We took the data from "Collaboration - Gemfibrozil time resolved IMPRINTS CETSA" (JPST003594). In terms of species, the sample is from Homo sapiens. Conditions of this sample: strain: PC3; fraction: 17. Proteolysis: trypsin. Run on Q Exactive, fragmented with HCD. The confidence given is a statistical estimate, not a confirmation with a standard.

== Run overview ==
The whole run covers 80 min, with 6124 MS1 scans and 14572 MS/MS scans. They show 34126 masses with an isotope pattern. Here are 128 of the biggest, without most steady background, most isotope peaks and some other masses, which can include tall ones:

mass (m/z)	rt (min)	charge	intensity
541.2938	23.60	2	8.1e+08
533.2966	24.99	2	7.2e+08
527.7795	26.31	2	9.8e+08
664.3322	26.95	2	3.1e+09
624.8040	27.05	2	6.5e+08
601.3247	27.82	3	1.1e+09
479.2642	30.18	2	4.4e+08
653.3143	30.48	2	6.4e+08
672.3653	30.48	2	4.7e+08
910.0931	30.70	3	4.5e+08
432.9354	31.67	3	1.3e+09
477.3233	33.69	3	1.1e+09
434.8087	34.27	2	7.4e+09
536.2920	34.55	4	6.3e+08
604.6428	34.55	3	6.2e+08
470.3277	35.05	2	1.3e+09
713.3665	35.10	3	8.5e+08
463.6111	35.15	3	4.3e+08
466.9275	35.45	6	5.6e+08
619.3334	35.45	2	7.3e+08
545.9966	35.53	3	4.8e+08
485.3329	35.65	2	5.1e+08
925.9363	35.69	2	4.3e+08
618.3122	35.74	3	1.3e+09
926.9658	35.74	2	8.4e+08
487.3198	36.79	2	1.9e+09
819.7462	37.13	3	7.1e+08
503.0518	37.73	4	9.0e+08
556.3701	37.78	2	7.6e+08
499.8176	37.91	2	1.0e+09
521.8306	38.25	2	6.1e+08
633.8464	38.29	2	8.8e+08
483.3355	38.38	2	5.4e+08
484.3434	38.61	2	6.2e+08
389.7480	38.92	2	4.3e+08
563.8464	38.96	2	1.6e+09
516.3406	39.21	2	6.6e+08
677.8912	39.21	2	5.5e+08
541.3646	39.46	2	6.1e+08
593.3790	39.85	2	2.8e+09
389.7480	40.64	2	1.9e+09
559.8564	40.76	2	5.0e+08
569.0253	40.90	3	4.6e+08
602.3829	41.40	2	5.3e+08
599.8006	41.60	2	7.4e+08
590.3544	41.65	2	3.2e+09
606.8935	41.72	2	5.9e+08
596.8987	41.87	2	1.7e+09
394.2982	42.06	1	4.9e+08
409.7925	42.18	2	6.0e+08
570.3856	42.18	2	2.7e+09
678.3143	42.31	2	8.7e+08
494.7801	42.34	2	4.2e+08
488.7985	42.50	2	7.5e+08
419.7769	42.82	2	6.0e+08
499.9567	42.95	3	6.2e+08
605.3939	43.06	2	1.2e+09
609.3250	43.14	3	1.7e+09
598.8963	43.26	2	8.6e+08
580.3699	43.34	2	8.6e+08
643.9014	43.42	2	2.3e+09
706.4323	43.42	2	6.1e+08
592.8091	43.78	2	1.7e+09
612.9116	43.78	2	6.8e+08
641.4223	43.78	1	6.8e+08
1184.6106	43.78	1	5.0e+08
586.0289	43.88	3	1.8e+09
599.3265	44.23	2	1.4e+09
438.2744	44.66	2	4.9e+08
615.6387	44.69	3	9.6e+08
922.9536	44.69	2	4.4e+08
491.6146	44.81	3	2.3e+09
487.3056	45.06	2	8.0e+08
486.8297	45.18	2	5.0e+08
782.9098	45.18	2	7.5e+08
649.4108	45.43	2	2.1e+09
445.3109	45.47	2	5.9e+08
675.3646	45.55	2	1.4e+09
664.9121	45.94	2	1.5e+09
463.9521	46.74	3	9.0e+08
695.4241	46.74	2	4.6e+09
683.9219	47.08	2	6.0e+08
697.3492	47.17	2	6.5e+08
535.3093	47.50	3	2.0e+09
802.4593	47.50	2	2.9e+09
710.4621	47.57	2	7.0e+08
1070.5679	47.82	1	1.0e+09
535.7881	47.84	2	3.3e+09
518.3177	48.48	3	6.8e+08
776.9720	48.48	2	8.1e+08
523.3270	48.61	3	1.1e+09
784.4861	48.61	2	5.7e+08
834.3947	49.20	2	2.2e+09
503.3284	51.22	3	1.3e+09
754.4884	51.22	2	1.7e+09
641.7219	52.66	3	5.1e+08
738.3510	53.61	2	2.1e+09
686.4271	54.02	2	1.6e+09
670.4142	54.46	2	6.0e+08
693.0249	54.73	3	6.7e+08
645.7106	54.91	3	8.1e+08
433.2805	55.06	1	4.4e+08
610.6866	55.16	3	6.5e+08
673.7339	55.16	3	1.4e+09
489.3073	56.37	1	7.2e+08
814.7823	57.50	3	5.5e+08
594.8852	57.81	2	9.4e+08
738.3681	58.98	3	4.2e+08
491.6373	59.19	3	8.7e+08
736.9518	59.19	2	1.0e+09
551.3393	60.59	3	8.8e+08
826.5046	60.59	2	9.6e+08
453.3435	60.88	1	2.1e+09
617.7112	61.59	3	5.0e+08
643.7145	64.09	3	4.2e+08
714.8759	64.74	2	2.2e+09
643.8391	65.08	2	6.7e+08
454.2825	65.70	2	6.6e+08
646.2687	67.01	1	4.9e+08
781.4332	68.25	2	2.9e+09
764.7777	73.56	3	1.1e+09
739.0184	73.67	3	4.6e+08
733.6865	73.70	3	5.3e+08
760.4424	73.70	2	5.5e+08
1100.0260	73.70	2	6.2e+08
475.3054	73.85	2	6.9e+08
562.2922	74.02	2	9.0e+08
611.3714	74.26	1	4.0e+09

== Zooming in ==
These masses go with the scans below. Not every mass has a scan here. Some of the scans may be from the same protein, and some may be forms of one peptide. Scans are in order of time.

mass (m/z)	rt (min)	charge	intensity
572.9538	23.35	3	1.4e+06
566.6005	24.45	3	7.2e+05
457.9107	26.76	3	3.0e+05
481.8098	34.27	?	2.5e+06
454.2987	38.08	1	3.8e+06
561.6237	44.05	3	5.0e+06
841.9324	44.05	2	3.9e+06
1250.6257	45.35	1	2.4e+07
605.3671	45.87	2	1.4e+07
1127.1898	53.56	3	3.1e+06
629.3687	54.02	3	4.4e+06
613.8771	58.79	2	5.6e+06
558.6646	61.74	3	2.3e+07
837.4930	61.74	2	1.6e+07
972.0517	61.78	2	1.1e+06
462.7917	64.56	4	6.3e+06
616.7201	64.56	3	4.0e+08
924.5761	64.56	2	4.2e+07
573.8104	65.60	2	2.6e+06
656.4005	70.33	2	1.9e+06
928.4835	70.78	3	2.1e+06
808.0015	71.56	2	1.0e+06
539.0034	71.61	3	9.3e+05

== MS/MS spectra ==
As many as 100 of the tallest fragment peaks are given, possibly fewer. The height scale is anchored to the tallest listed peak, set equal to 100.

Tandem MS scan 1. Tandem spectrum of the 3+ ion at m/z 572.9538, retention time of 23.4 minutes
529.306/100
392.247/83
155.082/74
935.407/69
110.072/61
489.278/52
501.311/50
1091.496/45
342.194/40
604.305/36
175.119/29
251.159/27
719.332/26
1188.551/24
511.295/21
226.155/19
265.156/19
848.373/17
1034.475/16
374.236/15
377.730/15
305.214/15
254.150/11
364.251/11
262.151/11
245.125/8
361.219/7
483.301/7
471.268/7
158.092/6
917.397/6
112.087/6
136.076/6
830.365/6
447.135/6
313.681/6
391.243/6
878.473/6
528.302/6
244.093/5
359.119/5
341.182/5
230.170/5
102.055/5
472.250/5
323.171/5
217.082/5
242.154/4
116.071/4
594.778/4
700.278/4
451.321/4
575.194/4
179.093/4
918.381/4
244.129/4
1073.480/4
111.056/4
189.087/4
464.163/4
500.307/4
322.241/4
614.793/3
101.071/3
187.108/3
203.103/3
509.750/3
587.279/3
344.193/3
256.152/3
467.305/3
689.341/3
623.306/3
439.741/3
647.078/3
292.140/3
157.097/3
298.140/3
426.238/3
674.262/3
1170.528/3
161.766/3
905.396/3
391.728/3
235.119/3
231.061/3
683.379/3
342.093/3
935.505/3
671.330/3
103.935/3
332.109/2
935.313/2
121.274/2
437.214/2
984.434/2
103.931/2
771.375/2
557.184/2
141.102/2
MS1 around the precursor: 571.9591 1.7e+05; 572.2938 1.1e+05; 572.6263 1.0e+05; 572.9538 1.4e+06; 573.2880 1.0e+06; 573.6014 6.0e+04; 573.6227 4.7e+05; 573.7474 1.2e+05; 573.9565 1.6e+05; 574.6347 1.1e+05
Call: [TMTpro]-SHPGVSEDDQVSR
Certainty: 0.99
Identified fragments: 175.119: y1, 262.151: y2, 361.219: y3, 489.278: y4, 604.305: y5, 719.332: y6, 848.373: y7, 935.407: y8, 1034.475: y9, 1091.496: y10, 1188.551: y11, 594.778: y11^2+, 392.247: b1, 529.306: b2, 265.156: b2^2+, 313.681: b3^2+, 683.379: b4, 342.194: b4^2+, 391.728: b5^2+, 614.793: b9^2+, 158.092: y1-17, 245.125: y2-17, 344.193: y3-17, 471.268: y4-18, 472.250: y4-17, 587.279: y5-17, 830.365: y7-18, 917.397: y8-18, 918.381: y8-17, 1073.480: y10-18, 511.295: b2-18, 256.152: b2-18^2+, 426.238: b6-18^2+, 364.251: a1, 501.311: a2, 155.082: PG internal, 157.097: GV internal, 187.108: VS internal, 189.087: SE-28 internal, 217.082: SE internal, 231.061: DD internal, 235.119: HP internal, 244.093: DQ internal, 244.129: GVS internal, 254.150: PGV internal, 292.140: HPG internal, 332.109: SED internal, 341.182: PGVS internal, 359.119: DDQ internal, 447.135: SEDD internal, 101.071: imm. Q, 102.055: imm. E, 110.072: imm. H, 112.087: imm. R-17, 305.214: tag ion

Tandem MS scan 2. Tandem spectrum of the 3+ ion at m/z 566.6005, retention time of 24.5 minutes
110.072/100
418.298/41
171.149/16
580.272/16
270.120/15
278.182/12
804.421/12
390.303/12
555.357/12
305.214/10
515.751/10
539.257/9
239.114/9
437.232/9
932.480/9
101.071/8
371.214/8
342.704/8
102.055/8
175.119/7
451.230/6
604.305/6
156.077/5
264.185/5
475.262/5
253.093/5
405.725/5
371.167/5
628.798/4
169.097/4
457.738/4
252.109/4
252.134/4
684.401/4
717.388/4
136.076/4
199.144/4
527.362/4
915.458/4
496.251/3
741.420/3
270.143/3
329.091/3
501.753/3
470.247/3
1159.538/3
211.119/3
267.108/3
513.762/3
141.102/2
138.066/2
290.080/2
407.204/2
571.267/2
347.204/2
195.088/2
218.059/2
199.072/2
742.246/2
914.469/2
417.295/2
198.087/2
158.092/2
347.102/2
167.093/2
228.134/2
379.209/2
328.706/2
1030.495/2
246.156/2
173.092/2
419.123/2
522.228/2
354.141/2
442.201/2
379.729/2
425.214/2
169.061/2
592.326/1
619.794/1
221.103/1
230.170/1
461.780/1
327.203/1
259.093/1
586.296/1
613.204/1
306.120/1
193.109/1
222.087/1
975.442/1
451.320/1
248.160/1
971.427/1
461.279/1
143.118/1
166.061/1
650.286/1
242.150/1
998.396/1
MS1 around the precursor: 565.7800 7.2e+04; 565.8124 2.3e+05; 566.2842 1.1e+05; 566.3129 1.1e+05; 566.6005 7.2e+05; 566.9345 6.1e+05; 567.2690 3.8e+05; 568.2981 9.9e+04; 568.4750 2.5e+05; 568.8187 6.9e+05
Call: [TMTpro]-IHEGC[Carbamidomethyl]EEPATHN
Certainty: 0.99
Identified fragments: 270.120: y2, 371.167: y3, 442.201: y4, 539.257: y5, 418.298: b1, 555.357: b2, 278.182: b2^2+, 684.401: b3, 342.704: b3^2+, 741.420: b4, 371.214: b4^2+, 451.230: b5^2+, 1030.495: b6, 515.751: b6^2+, 1159.538: b7, 580.272: b7^2+, 628.798: b8^2+, 252.109: y2-18, 253.093: y2-17, 354.141: y3-17, 522.228: y5-17, 650.286: y6-18, 571.267: b7-18^2+, 619.794: b8-18^2+, 390.303: a1, 527.362: a2, 141.102: PA-28 internal, 169.097: PA internal, 173.092: AT internal, 211.119: TH-28 internal, 218.059: GC[Carbamidomethyl] internal, 221.103: TH-18 internal, 239.114: TH internal, 252.134: PAT-18 internal, 259.093: EE internal, 267.108: HE internal, 270.143: PAT internal, 290.080: C[Carbamidomethyl]E internal, 329.091: EGC[Carbamidomethyl]-18 internal, 347.102: EGC[Carbamidomethyl] internal, 407.204: PATH internal, 419.123: C[Carbamidomethyl]EE internal, 102.055: imm. E, 110.072: imm. H, 305.214: tag ion

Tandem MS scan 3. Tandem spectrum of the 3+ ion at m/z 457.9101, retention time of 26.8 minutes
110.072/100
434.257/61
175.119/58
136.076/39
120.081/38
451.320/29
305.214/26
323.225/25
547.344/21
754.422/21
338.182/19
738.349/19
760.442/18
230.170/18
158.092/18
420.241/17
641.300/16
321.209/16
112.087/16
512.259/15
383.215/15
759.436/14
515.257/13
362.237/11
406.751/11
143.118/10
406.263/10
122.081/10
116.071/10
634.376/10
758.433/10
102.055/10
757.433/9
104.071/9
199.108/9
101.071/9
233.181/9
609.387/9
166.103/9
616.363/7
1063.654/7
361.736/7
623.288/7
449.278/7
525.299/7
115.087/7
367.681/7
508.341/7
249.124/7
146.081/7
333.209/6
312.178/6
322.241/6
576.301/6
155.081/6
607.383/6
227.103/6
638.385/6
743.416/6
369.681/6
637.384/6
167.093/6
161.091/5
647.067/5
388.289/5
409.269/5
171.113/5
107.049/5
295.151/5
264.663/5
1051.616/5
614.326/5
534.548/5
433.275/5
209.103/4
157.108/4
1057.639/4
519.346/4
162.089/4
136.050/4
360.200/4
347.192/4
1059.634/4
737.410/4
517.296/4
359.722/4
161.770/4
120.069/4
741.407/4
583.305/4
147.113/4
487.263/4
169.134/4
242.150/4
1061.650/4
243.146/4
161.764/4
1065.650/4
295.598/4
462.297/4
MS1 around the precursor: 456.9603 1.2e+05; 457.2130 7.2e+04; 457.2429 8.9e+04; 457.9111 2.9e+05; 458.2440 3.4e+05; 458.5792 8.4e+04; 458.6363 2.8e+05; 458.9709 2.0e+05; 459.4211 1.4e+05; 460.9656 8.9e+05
Call: [TMTpro]-ELSPEEAHR
Certainty: 0.99
Identified fragments: 175.119: y1, 312.178: y2, 383.215: y3, 512.259: y4, 641.300: y5, 738.349: y6, 369.681: y6^2+, 434.257: b1, 547.344: b2, 634.376: b3, 157.108: y1-18, 158.092: y1-17, 295.151: y2-17, 623.288: y5-18, 616.363: b3-18, 406.263: a1, 519.346: a2, 102.055: imm. E, 110.072: imm. H, 112.087: imm. R-17, 305.214: tag ion

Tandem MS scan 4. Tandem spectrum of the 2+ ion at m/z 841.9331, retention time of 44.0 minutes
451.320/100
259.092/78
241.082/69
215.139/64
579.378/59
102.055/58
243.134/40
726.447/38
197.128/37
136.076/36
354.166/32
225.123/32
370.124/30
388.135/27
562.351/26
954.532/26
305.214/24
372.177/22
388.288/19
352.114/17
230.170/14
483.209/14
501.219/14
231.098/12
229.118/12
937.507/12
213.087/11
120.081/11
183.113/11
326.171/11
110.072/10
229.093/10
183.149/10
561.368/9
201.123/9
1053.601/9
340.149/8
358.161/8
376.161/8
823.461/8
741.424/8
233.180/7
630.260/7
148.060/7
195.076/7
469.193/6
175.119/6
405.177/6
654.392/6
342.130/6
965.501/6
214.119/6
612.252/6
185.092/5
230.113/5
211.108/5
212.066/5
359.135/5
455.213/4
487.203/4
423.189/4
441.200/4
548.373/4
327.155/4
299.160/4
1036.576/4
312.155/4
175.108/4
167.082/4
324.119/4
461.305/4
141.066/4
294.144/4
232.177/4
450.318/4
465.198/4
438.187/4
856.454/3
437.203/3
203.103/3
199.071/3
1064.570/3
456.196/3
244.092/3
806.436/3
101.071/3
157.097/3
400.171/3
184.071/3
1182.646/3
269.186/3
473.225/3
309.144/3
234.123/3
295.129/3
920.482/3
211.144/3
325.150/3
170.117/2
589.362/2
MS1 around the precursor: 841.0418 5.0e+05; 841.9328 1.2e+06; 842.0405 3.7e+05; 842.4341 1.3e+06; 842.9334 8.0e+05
Call: ELEEEVNNFQK[TMTpro]
Certainty: 0.99
Identified fragments: 451.320: y1, 579.378: y2, 726.447: y3, 954.532: y5, 1053.601: y6, 1182.646: y7, 243.134: b2, 372.177: b3, 501.219: b4, 630.260: b5, 561.368: y2-18, 562.351: y2-17, 823.461: y4-17, 937.507: y5-17, 1036.576: y6-17, 225.123: b2-18, 354.166: b3-18, 483.209: b4-18, 612.252: b5-18, 102.055: a1, 215.139: a2, 473.225: a4, 201.123: EV-28 internal, 211.108: EV-18 internal, 214.119: VN internal, 229.093: NN internal, 229.118: EV internal, 231.098: EE-28 internal, 241.082: EE-18 internal, 259.092: EE internal, 340.149: EEV-18 internal, 358.161: EEV internal, 370.124: EEE-18 internal, 376.161: NNF internal, 388.135: EEE internal, 487.203: EEEV internal, 101.071: imm. Q, 120.081: imm. F, 305.214: tag ion

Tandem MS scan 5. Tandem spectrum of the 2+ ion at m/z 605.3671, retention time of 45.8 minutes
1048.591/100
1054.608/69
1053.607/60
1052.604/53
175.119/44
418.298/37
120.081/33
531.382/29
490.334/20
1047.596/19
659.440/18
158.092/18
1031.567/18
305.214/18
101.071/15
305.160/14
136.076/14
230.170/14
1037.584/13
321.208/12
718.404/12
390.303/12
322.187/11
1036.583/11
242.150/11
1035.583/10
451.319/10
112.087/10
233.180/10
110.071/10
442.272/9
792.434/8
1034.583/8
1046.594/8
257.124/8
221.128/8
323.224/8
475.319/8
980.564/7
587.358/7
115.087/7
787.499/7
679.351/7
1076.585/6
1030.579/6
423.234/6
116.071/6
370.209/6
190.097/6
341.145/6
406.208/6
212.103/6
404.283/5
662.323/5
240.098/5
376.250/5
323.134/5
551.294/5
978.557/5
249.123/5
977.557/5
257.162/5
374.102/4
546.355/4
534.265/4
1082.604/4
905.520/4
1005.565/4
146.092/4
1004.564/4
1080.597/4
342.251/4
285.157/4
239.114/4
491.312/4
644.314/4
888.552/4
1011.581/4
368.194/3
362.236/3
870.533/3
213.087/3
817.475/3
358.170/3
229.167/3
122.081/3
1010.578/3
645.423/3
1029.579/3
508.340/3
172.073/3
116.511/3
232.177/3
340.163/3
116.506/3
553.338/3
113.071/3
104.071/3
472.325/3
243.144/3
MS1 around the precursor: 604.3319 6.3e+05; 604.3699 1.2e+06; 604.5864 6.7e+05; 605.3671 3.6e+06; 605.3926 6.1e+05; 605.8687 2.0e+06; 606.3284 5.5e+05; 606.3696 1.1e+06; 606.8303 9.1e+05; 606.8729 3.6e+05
Call: [TMTpro]-LIQQTFR
Certainty: 0.99
Identified fragments: 175.119: y1, 322.187: y2, 423.234: y3, 551.294: y4, 679.351: y5, 792.434: y6, 418.298: b1, 531.382: b2, 659.440: b3, 787.499: b4, 888.552: b5, 158.092: y1-17, 305.160: y2-17, 406.208: y3-17, 534.265: y4-17, 662.323: y5-17, 870.533: b5-18, 390.303: a1, 340.163: QQT-18 internal, 358.170: QQT internal, 370.209: IQQ internal, 101.071: imm. Q, 112.087: imm. R-17, 120.081: imm. F, 305.214: tag ion

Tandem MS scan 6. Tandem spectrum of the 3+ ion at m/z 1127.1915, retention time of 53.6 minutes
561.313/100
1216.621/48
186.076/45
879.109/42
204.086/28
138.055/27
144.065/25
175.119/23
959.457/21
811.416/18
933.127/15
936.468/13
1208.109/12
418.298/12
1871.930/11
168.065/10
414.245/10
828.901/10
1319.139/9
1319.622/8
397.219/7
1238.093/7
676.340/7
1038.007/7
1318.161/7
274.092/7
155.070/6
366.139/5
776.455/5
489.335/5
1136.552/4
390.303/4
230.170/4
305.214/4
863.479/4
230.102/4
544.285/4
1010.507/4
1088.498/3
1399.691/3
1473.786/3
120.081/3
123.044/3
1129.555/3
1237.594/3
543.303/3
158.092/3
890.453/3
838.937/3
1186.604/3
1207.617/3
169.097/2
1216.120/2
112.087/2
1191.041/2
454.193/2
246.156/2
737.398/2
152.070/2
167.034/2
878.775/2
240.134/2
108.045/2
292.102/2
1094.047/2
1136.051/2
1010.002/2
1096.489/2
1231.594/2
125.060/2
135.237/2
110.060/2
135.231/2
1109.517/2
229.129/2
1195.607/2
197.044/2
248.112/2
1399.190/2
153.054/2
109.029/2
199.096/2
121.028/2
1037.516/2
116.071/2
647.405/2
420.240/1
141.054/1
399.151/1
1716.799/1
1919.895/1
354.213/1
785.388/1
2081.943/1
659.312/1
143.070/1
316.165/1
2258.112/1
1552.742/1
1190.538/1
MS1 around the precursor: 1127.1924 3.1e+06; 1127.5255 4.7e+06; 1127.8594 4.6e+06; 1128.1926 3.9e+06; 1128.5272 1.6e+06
Call: [TMTpro]-LAGTESPVREEPGEDFPAAR with O-linked sugar of composition HexNAc1Hex1NeuAc2 (+947.323 Da); the site is not settled
Certainty: 0.90
Identified fragments: 175.119: y1, 246.156: y2, 414.245: y4, 561.313: y5, 676.340: y6, 959.457: y9, 1088.498: y10, 785.388: y14^2+, 828.901: y15^2+, 418.298: b1, 489.335: b2, 647.405: b4, 863.479: b6, 1473.786: b11, 737.398: b11^2+, 1871.930: b15, 936.468: b15^2+, 1010.002: b16^2+, 1094.047: b18^2+, 2258.112: b19, 1129.555: b19^2+, 158.092: y1-17, 229.129: y2-17, 397.219: y4-17, 544.285: y5-17, 659.312: y6-17, 1552.742: y14-17, 390.303: a1, 138.055: ox HexNAc fragment, 144.065: ox HexNAc fragment, 168.065: ox HexNAc-2H2O, 186.076: ox HexNAc-H2O, 204.086: ox HexNAc, 274.092: ox NeuAc-H2O, 292.102: ox NeuAc, 366.139: ox HexHexNAc, 811.416: Y0^3+, 879.109: Y1^3+, 1216.621: Y0^2+, 1318.161: Y1^2+, 169.097: PA internal, 240.134: PAA internal, 316.165: FPA internal, 399.151: PGED internal, 112.087: imm. R-17, 120.081: imm. F, 305.214: tag ion, 1010.507: b16^2+ isotope

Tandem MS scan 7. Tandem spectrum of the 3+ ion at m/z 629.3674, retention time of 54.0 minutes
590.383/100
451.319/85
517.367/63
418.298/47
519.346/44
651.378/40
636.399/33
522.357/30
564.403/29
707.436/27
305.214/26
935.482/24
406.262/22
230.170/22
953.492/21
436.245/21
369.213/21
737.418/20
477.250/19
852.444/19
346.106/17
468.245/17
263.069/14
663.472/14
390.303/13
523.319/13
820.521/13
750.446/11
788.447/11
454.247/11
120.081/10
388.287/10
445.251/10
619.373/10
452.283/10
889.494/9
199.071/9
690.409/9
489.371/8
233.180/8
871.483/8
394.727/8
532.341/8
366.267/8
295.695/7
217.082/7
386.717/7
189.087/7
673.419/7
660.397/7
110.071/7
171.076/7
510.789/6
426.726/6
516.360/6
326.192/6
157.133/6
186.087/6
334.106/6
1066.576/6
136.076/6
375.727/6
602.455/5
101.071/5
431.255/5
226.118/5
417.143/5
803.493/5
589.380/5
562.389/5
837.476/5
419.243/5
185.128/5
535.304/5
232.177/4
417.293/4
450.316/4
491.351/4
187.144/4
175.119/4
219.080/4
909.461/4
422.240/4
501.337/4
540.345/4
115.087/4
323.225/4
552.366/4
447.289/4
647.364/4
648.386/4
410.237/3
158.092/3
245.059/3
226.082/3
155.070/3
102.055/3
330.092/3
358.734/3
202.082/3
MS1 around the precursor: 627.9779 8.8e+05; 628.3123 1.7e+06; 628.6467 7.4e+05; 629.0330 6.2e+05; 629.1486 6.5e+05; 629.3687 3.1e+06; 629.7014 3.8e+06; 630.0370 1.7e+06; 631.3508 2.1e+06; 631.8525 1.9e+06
Call: [TMTpro]-TLAM[Oxidation]DTILANAK[TMTpro]
Certainty: 0.99
Identified fragments: 451.319: y1, 522.357: y2, 636.399: y3, 707.436: y4, 820.521: y5, 406.262: b1, 519.346: b2, 590.383: b3, 737.418: b4, 852.444: b5, 953.492: b6, 1066.576: b7, 619.373: y3-17, 690.409: y4-17, 803.493: y5-17, 501.337: b2-18, 673.419: b4-64, 788.447: b5-64, 889.494: b6-64, 935.482: b6-18, 491.351: a2, 562.389: a3, 334.106: AM[Oxidation]D internal, 305.214: tag ion

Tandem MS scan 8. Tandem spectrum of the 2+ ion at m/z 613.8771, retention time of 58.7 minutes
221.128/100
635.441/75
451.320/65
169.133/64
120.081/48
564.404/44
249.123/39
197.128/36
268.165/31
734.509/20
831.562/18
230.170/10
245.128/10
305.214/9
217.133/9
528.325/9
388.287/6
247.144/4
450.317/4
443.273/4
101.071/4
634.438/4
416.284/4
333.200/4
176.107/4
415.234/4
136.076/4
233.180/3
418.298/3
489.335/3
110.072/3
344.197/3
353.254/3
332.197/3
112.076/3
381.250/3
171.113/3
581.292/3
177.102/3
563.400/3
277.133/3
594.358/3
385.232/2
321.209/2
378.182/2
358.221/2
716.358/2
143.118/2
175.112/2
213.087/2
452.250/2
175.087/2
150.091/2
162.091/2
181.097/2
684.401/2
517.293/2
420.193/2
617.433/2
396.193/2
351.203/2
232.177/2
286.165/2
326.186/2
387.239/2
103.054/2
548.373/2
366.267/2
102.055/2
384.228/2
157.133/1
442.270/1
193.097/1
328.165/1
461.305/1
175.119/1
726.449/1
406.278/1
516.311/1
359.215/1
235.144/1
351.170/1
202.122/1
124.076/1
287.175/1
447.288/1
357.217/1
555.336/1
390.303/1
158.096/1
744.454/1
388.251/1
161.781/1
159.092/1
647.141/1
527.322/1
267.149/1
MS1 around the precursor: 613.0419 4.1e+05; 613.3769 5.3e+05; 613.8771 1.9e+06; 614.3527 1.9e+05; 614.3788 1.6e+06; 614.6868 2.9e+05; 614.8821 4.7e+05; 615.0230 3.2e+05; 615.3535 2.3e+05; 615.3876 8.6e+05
Call: TFFPVALK[TMTpro]
Certainty: 0.99
Identified fragments: 451.320: y1, 564.404: y2, 635.441: y3, 734.509: y4, 831.562: y5, 416.284: y5^2+, 249.123: b2, 396.193: b3, 617.433: y3-18, 378.182: b3-18, 221.128: a2, 143.118: VA-28 internal, 169.133: PV-28 internal, 171.113: VA internal, 197.128: PV internal, 217.133: FP-28 internal, 245.128: FP internal, 268.165: PVA internal, 344.197: FPV internal, 381.250: PVAL internal, 415.234: FPVA internal, 120.081: imm. F, 305.214: tag ion

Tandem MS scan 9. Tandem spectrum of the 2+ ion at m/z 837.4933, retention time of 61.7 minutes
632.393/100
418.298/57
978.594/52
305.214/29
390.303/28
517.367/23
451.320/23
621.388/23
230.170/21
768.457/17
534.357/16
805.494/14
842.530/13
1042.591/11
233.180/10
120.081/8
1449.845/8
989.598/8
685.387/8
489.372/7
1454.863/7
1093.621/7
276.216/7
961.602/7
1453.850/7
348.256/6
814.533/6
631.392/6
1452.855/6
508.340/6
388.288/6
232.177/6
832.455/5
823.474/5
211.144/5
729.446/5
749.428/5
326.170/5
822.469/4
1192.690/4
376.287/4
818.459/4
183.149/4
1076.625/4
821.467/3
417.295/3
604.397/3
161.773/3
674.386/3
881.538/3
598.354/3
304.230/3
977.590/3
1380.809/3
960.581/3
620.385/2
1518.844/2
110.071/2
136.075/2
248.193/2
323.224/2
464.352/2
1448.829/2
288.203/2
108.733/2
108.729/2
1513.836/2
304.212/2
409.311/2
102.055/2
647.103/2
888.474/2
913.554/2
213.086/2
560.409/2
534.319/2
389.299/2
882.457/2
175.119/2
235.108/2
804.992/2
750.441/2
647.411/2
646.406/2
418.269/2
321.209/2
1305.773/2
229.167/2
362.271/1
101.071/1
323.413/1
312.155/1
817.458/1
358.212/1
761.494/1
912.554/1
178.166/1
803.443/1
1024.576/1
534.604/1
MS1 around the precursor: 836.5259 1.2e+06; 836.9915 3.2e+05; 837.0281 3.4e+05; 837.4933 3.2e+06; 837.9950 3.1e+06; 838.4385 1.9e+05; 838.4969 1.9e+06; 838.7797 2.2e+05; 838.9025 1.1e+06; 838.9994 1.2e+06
Call: [TMTpro]-LVDPLFSM[Oxidation]K[TMTpro]
Certainty: 0.99
Identified fragments: 451.320: y1, 598.354: y2, 685.387: y3, 832.455: y4, 1042.591: y6, 418.298: b1, 517.367: b2, 632.393: b3, 729.446: b4, 842.530: b5, 989.598: b6, 1076.625: b7, 534.357: y2-64, 621.388: y3-64, 768.457: y4-64, 881.538: y5-64, 978.594: y6-64, 1024.576: y6-18, 1093.621: y7-64, 1192.690: y8-64, 390.303: a1, 489.372: a2, 604.397: a3, 814.533: a5, 961.602: a6, 805.494: parent-64^2+, 183.149: PL-28 internal, 211.144: PL internal, 213.086: DP internal, 235.108: FS internal, 312.155: VDP internal, 326.170: DPL internal, 358.212: PLF internal, 120.081: imm. F, 305.214: tag ion

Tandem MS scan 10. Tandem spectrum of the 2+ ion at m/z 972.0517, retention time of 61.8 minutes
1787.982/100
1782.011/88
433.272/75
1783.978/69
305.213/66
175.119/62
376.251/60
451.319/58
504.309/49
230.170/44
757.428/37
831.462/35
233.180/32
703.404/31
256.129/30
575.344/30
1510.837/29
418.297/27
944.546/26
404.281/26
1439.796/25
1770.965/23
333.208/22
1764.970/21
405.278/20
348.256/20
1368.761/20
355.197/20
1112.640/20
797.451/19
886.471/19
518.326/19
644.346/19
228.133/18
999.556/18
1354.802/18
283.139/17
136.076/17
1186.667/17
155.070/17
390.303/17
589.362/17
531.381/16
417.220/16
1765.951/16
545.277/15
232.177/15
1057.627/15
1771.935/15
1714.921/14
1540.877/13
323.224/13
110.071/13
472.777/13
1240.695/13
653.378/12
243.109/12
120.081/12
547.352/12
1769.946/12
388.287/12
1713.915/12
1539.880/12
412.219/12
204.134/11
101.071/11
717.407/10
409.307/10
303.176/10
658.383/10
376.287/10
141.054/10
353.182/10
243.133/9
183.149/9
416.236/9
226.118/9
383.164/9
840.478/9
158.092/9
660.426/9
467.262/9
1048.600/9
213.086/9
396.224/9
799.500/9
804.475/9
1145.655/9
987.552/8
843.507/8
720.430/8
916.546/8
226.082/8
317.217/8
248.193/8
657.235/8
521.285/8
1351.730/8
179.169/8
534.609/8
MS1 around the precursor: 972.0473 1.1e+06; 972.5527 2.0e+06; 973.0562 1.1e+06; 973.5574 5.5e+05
Call: [TMTpro]-QAAQQLLEIVQNQR
Certainty: 0.99
Identified fragments: 175.119: y1, 303.176: y2, 417.220: y3, 545.277: y4, 644.346: y5, 757.428: y6, 886.471: y7, 999.556: y8, 1112.640: y9, 1240.695: y10, 1368.761: y11, 1439.796: y12, 1510.837: y13, 433.272: b1, 504.309: b2, 575.344: b3, 703.404: b4, 831.462: b5, 944.546: b6, 1057.627: b7, 1186.667: b8, 158.092: y1-17, 1351.730: y11-17, 405.278: a1, 547.352: a3, 916.546: a6, 101.071: imm. Q, 305.213: tag ion

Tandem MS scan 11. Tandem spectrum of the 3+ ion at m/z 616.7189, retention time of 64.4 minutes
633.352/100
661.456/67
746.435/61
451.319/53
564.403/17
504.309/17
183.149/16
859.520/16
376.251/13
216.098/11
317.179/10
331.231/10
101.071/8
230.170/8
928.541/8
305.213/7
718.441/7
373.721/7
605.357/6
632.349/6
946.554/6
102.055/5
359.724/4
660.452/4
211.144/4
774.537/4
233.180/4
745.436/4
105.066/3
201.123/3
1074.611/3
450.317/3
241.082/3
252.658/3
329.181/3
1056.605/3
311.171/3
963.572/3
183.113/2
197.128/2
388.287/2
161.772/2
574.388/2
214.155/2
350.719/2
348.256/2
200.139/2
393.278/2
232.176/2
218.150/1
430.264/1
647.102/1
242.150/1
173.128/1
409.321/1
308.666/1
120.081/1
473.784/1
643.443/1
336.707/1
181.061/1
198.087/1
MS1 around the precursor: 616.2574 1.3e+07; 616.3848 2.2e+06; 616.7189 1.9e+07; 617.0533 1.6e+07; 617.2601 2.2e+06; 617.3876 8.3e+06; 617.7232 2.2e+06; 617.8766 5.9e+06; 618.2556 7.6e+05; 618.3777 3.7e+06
Call: [TMTpro]-AQEILSQLPIK[TMTpro]
Certainty: 0.99
Identified fragments: 451.319: y1, 564.403: y2, 661.456: y3, 331.231: y3^2+, 774.537: y4, 376.251: b1, 504.309: b2, 633.352: b3, 746.435: b4, 859.520: b5, 946.554: b6, 1074.611: b7, 643.443: y3-18, 928.541: b6-18, 1056.605: b7-18, 348.256: a1, 605.357: a3, 718.441: a4, 173.128: LS-28 internal, 183.113: LS-18 internal, 183.149: LP-28 internal, 198.087: SQ-18 internal, 201.123: LS internal, 211.144: LP internal, 214.155: QL-28 internal, 216.098: SQ internal, 242.150: QL internal, 311.171: LSQ-18 internal, 329.181: LSQ internal, 101.071: imm. Q, 102.055: imm. E, 305.213: tag ion

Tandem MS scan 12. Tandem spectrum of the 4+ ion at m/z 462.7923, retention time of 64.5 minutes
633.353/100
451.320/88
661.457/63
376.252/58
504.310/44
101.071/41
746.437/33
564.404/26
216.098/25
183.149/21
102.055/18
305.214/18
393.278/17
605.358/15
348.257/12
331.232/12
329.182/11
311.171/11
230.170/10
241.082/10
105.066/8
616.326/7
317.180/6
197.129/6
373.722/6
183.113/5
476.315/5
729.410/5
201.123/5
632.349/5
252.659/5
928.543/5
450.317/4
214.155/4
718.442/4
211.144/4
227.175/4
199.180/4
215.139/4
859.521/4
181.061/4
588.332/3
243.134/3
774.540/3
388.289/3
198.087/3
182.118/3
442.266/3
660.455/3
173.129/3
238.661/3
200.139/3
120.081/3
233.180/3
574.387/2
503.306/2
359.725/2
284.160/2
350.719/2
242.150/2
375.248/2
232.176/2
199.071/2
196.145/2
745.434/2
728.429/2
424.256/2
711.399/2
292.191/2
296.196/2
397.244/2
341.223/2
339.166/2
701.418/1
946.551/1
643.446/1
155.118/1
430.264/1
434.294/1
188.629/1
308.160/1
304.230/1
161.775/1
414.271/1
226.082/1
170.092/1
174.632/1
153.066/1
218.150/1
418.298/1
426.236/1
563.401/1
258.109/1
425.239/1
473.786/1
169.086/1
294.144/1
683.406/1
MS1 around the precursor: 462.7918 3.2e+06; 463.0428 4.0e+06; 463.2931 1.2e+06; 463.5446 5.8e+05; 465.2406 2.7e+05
Same neutral mass as scan 11, at another charge and at about the same time. Shared peaks include scan 11's b4, b5, b6, y1, y2, y3, y3^2+ and y4.
Call: [TMTpro]-AQEILSQLPIK[TMTpro]
Certainty: 0.99
Identified fragments: 451.320: y1, 564.404: y2, 661.457: y3, 331.232: y3^2+, 774.540: y4, 376.252: b1, 504.310: b2, 633.353: b3, 746.437: b4, 859.521: b5, 946.551: b6, 434.294: y1-17, 643.446: y3-18, 616.326: b3-17, 728.429: b4-18, 729.410: b4-17, 928.543: b6-18, 348.257: a1, 476.315: a2, 605.358: a3, 718.442: a4, 173.129: LS-28 internal, 183.113: LS-18 internal, 183.149: LP-28 internal, 198.087: SQ-18 internal, 199.180: IL-28 internal, 201.123: LS internal, 211.144: LP internal, 214.155: QL-28 internal, 215.139: EI-28 internal, 216.098: SQ internal, 227.175: IL internal, 242.150: QL internal, 243.134: EI internal, 258.109: QE internal, 311.171: LSQ-18 internal, 329.182: LSQ internal, 426.236: SQLP internal, 442.266: ILSQ internal, 101.071: imm. Q, 102.055: imm. E, 305.214: tag ion

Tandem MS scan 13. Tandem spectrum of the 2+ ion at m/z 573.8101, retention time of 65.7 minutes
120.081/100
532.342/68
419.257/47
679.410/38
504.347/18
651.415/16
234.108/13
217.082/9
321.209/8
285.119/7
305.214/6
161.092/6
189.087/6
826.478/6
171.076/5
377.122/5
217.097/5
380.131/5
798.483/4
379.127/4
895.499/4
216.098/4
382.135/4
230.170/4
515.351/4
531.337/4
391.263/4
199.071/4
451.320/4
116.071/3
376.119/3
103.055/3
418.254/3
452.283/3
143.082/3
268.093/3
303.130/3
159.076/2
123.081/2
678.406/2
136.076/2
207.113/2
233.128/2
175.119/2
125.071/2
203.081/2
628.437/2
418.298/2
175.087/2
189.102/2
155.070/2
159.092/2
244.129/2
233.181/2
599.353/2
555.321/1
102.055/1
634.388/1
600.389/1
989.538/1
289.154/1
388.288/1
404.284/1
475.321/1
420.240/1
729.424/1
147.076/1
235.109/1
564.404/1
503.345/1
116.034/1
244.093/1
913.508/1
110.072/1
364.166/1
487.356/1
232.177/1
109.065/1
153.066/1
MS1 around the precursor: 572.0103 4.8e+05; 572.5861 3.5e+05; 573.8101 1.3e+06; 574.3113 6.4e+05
Call: [TMTpro]-NLFFSTN
Certainty: 0.90
Identified fragments: 234.108: y2, 419.257: b1, 532.342: b2, 679.410: b3, 826.478: b4, 913.508: b5, 116.034: y1-17, 216.098: y2-18, 217.082: y2-17, 303.130: y3-18, 895.499: b5-18, 391.263: a1, 504.347: a2, 651.415: a3, 798.483: a4, 161.092: ST-28 internal, 171.076: ST-18 internal, 189.087: ST internal, 207.113: FS-28 internal, 217.097: FS-18 internal, 235.109: FS internal, 120.081: imm. F, 305.214: tag ion

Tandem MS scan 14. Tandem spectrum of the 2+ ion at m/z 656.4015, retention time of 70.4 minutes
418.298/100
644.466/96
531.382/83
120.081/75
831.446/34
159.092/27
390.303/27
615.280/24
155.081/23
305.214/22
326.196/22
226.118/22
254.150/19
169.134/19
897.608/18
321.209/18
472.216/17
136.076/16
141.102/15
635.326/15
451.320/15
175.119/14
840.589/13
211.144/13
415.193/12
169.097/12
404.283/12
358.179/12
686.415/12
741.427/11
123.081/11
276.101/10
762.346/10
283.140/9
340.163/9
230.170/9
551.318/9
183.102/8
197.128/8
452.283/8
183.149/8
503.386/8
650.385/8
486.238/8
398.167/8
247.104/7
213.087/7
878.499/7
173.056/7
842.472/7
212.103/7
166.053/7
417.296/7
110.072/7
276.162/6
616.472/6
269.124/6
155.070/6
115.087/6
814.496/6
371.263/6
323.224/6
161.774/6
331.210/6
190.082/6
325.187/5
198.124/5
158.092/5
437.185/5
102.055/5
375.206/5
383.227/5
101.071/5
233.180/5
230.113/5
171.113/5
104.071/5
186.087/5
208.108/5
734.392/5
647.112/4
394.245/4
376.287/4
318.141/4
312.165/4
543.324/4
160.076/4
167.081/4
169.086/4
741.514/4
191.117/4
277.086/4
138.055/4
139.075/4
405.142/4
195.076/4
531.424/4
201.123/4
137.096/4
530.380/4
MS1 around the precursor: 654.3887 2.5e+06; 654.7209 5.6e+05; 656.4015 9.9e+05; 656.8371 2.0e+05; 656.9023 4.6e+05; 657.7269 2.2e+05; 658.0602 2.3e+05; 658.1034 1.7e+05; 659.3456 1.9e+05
Call: no reliable match

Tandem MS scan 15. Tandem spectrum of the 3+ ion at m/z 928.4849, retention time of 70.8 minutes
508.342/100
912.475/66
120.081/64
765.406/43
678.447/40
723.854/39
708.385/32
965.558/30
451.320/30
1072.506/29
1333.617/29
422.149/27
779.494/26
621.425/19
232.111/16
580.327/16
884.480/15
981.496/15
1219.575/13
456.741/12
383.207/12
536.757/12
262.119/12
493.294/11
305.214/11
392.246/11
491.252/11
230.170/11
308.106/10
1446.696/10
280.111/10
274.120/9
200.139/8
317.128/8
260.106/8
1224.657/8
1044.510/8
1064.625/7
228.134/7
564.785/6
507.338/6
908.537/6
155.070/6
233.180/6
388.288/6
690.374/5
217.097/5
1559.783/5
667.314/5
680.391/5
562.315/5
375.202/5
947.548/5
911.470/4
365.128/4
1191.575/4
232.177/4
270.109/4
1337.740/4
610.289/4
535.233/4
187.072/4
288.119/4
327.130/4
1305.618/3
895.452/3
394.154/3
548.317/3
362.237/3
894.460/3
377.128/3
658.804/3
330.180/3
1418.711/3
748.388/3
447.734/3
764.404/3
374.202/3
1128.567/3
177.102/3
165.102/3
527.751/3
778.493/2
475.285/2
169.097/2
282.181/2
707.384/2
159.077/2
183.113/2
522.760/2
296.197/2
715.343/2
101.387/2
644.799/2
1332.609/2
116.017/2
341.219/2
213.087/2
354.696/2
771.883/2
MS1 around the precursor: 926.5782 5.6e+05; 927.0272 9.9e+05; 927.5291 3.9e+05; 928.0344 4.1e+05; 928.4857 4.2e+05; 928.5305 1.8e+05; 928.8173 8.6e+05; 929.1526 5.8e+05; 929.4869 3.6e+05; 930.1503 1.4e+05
Call: [TMTpro]-STSQGFC[Carbamidomethyl]FNILC[Carbamidomethyl]VGETGIGK[TMTpro]
Certainty: 0.99
Identified fragments: 451.320: y1, 508.342: y2, 621.425: y3, 678.447: y4, 779.494: y5, 908.537: y6, 965.558: y7, 1064.625: y8, 1224.657: y9, 1337.740: y10, 392.246: b1, 493.294: b2, 580.327: b3, 708.385: b4, 765.406: b5, 912.475: b6, 1072.506: b7, 1219.575: b8, 1333.617: b9, 1446.696: b10, 1559.783: b11, 947.548: y7-18, 475.285: b2-18, 562.315: b3-18, 690.374: b4-18, 894.460: b6-18, 895.452: b6-17, 680.391: a4, 884.480: a6, 1044.510: a7, 1191.575: a8, 1305.618: a9, 1418.711: a10, 159.077: TG internal, 187.072: GE internal, 200.139: NI-28 internal, 228.134: NI internal, 232.111: C[Carbamidomethyl]V-28 internal, 260.106: C[Carbamidomethyl]V internal, 262.119: FN internal, 270.109: GET-18 internal, 274.120: LC[Carbamidomethyl] internal, 280.111: FC[Carbamidomethyl]-28 internal, 288.119: GET internal, 308.106: FC[Carbamidomethyl] internal, 317.128: C[Carbamidomethyl]VG internal, 341.219: NIL internal, 365.128: GFC[Carbamidomethyl] internal, 375.202: FNI internal, 422.149: C[Carbamidomethyl]FN internal, 535.233: C[Carbamidomethyl]FNI internal, 120.081: imm. F, 305.214: tag ion

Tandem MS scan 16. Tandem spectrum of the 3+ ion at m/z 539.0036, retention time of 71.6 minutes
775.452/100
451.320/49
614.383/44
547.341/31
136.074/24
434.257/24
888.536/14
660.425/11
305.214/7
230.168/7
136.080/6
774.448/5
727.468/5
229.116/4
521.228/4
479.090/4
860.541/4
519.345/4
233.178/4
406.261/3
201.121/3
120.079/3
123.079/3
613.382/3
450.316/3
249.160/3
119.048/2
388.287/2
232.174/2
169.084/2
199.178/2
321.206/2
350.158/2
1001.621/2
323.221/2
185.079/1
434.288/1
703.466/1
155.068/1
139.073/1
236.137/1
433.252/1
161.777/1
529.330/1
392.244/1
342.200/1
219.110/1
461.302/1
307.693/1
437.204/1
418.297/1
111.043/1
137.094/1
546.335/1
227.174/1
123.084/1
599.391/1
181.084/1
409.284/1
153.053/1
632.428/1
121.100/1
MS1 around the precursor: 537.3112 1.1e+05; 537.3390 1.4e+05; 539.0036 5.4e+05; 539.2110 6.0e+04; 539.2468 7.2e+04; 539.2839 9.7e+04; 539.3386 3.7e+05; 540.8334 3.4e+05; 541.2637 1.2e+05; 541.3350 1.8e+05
Call: [TMTpro]-ELLDLLYK[TMTpro]
Certainty: 0.99
Identified fragments: 451.320: y1, 614.383: y2, 307.693: y2^2+, 727.468: y3, 434.257: b1, 547.341: b2, 660.425: b3, 775.452: b4, 888.536: b5, 1001.621: b6, 434.288: y1-17, 529.330: b2-18, 406.261: a1, 519.345: a2, 632.428: a3, 860.541: a5, 199.178: LL-28 internal, 201.121: LD-28 internal, 227.174: LL internal, 229.116: LD internal, 342.200: LLD internal, 136.074: imm. Y, 305.214: tag ion

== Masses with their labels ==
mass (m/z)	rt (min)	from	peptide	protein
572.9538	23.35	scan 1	[TMTpro]-SHPGVSEDDQVSR	UGDH
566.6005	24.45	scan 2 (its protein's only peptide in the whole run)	[TMTpro]-IHEGC[Carbamidomethyl]EEPATHN	CLTC (rests on one peptide)
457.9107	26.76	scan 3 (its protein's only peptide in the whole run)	[TMTpro]-ELSPEEAHR	PPL (rests on one peptide)
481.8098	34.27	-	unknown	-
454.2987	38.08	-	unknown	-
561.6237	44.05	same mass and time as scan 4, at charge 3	ELEEEVNNFQK[TMTpro]	SEPTIN11
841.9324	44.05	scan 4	ELEEEVNNFQK[TMTpro]	SEPTIN11
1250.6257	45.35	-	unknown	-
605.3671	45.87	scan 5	[TMTpro]-LIQQTFR	PTK2
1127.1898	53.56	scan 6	[TMTpro]-LAGTESPVREEPGEDFPAAR + O-linked sugar of composition HexNAc1Hex1NeuAc2 (+947.323 Da) (site open)	TFRC
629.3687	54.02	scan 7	[TMTpro]-TLAM[Oxidation]DTILANAK[TMTpro]	GNPDA2
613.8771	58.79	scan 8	TFFPVALK[TMTpro]	ZC2HC1A
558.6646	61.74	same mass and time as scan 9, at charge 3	[TMTpro]-LVDPLFSM[Oxidation]K[TMTpro]	GNPDA2
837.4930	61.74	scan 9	[TMTpro]-LVDPLFSM[Oxidation]K[TMTpro]	GNPDA2
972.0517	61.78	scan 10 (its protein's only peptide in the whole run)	[TMTpro]-QAAQQLLEIVQNQR	DPH5 (rests on one peptide)
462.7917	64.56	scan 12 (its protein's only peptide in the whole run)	[TMTpro]-AQEILSQLPIK[TMTpro]	GLRX (rests on one peptide)
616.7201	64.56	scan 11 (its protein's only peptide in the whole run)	[TMTpro]-AQEILSQLPIK[TMTpro]	GLRX (rests on one peptide)
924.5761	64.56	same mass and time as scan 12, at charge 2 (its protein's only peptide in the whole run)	[TMTpro]-AQEILSQLPIK[TMTpro]	GLRX (rests on one peptide)
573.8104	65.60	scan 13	[TMTpro]-NLFFSTN	UGDH
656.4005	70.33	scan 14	unknown	-
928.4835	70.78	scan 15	[TMTpro]-STSQGFC[Carbamidomethyl]FNILC[Carbamidomethyl]VGETGIGK[TMTpro]	SEPTIN11
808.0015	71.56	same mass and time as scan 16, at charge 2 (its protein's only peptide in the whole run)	[TMTpro]-ELLDLLYK[TMTpro]	ADA (rests on one peptide)
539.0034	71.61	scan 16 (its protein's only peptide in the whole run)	[TMTpro]-ELLDLLYK[TMTpro]	ADA (rests on one peptide)

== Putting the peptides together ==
- Scans 1 and 13: 2 peptides of UDP-glucose 6-dehydrogenase (UGDH, O60701). These scans cover residues 68-74 and 381-393 of its 494 residues.
- Scans 4 and 15: 2 peptides of Septin-11 (SEPTIN11, Q9NVA2). These scans cover residues 35-54 and 387-397 of its 429 residues.
- Scans 7 and 9: 2 peptides of Glucosamine-6-phosphate deaminase 2 (GNPDA2, Q8TDQ7). These scans cover residues 161-172 and 265-273 of its 276 residues.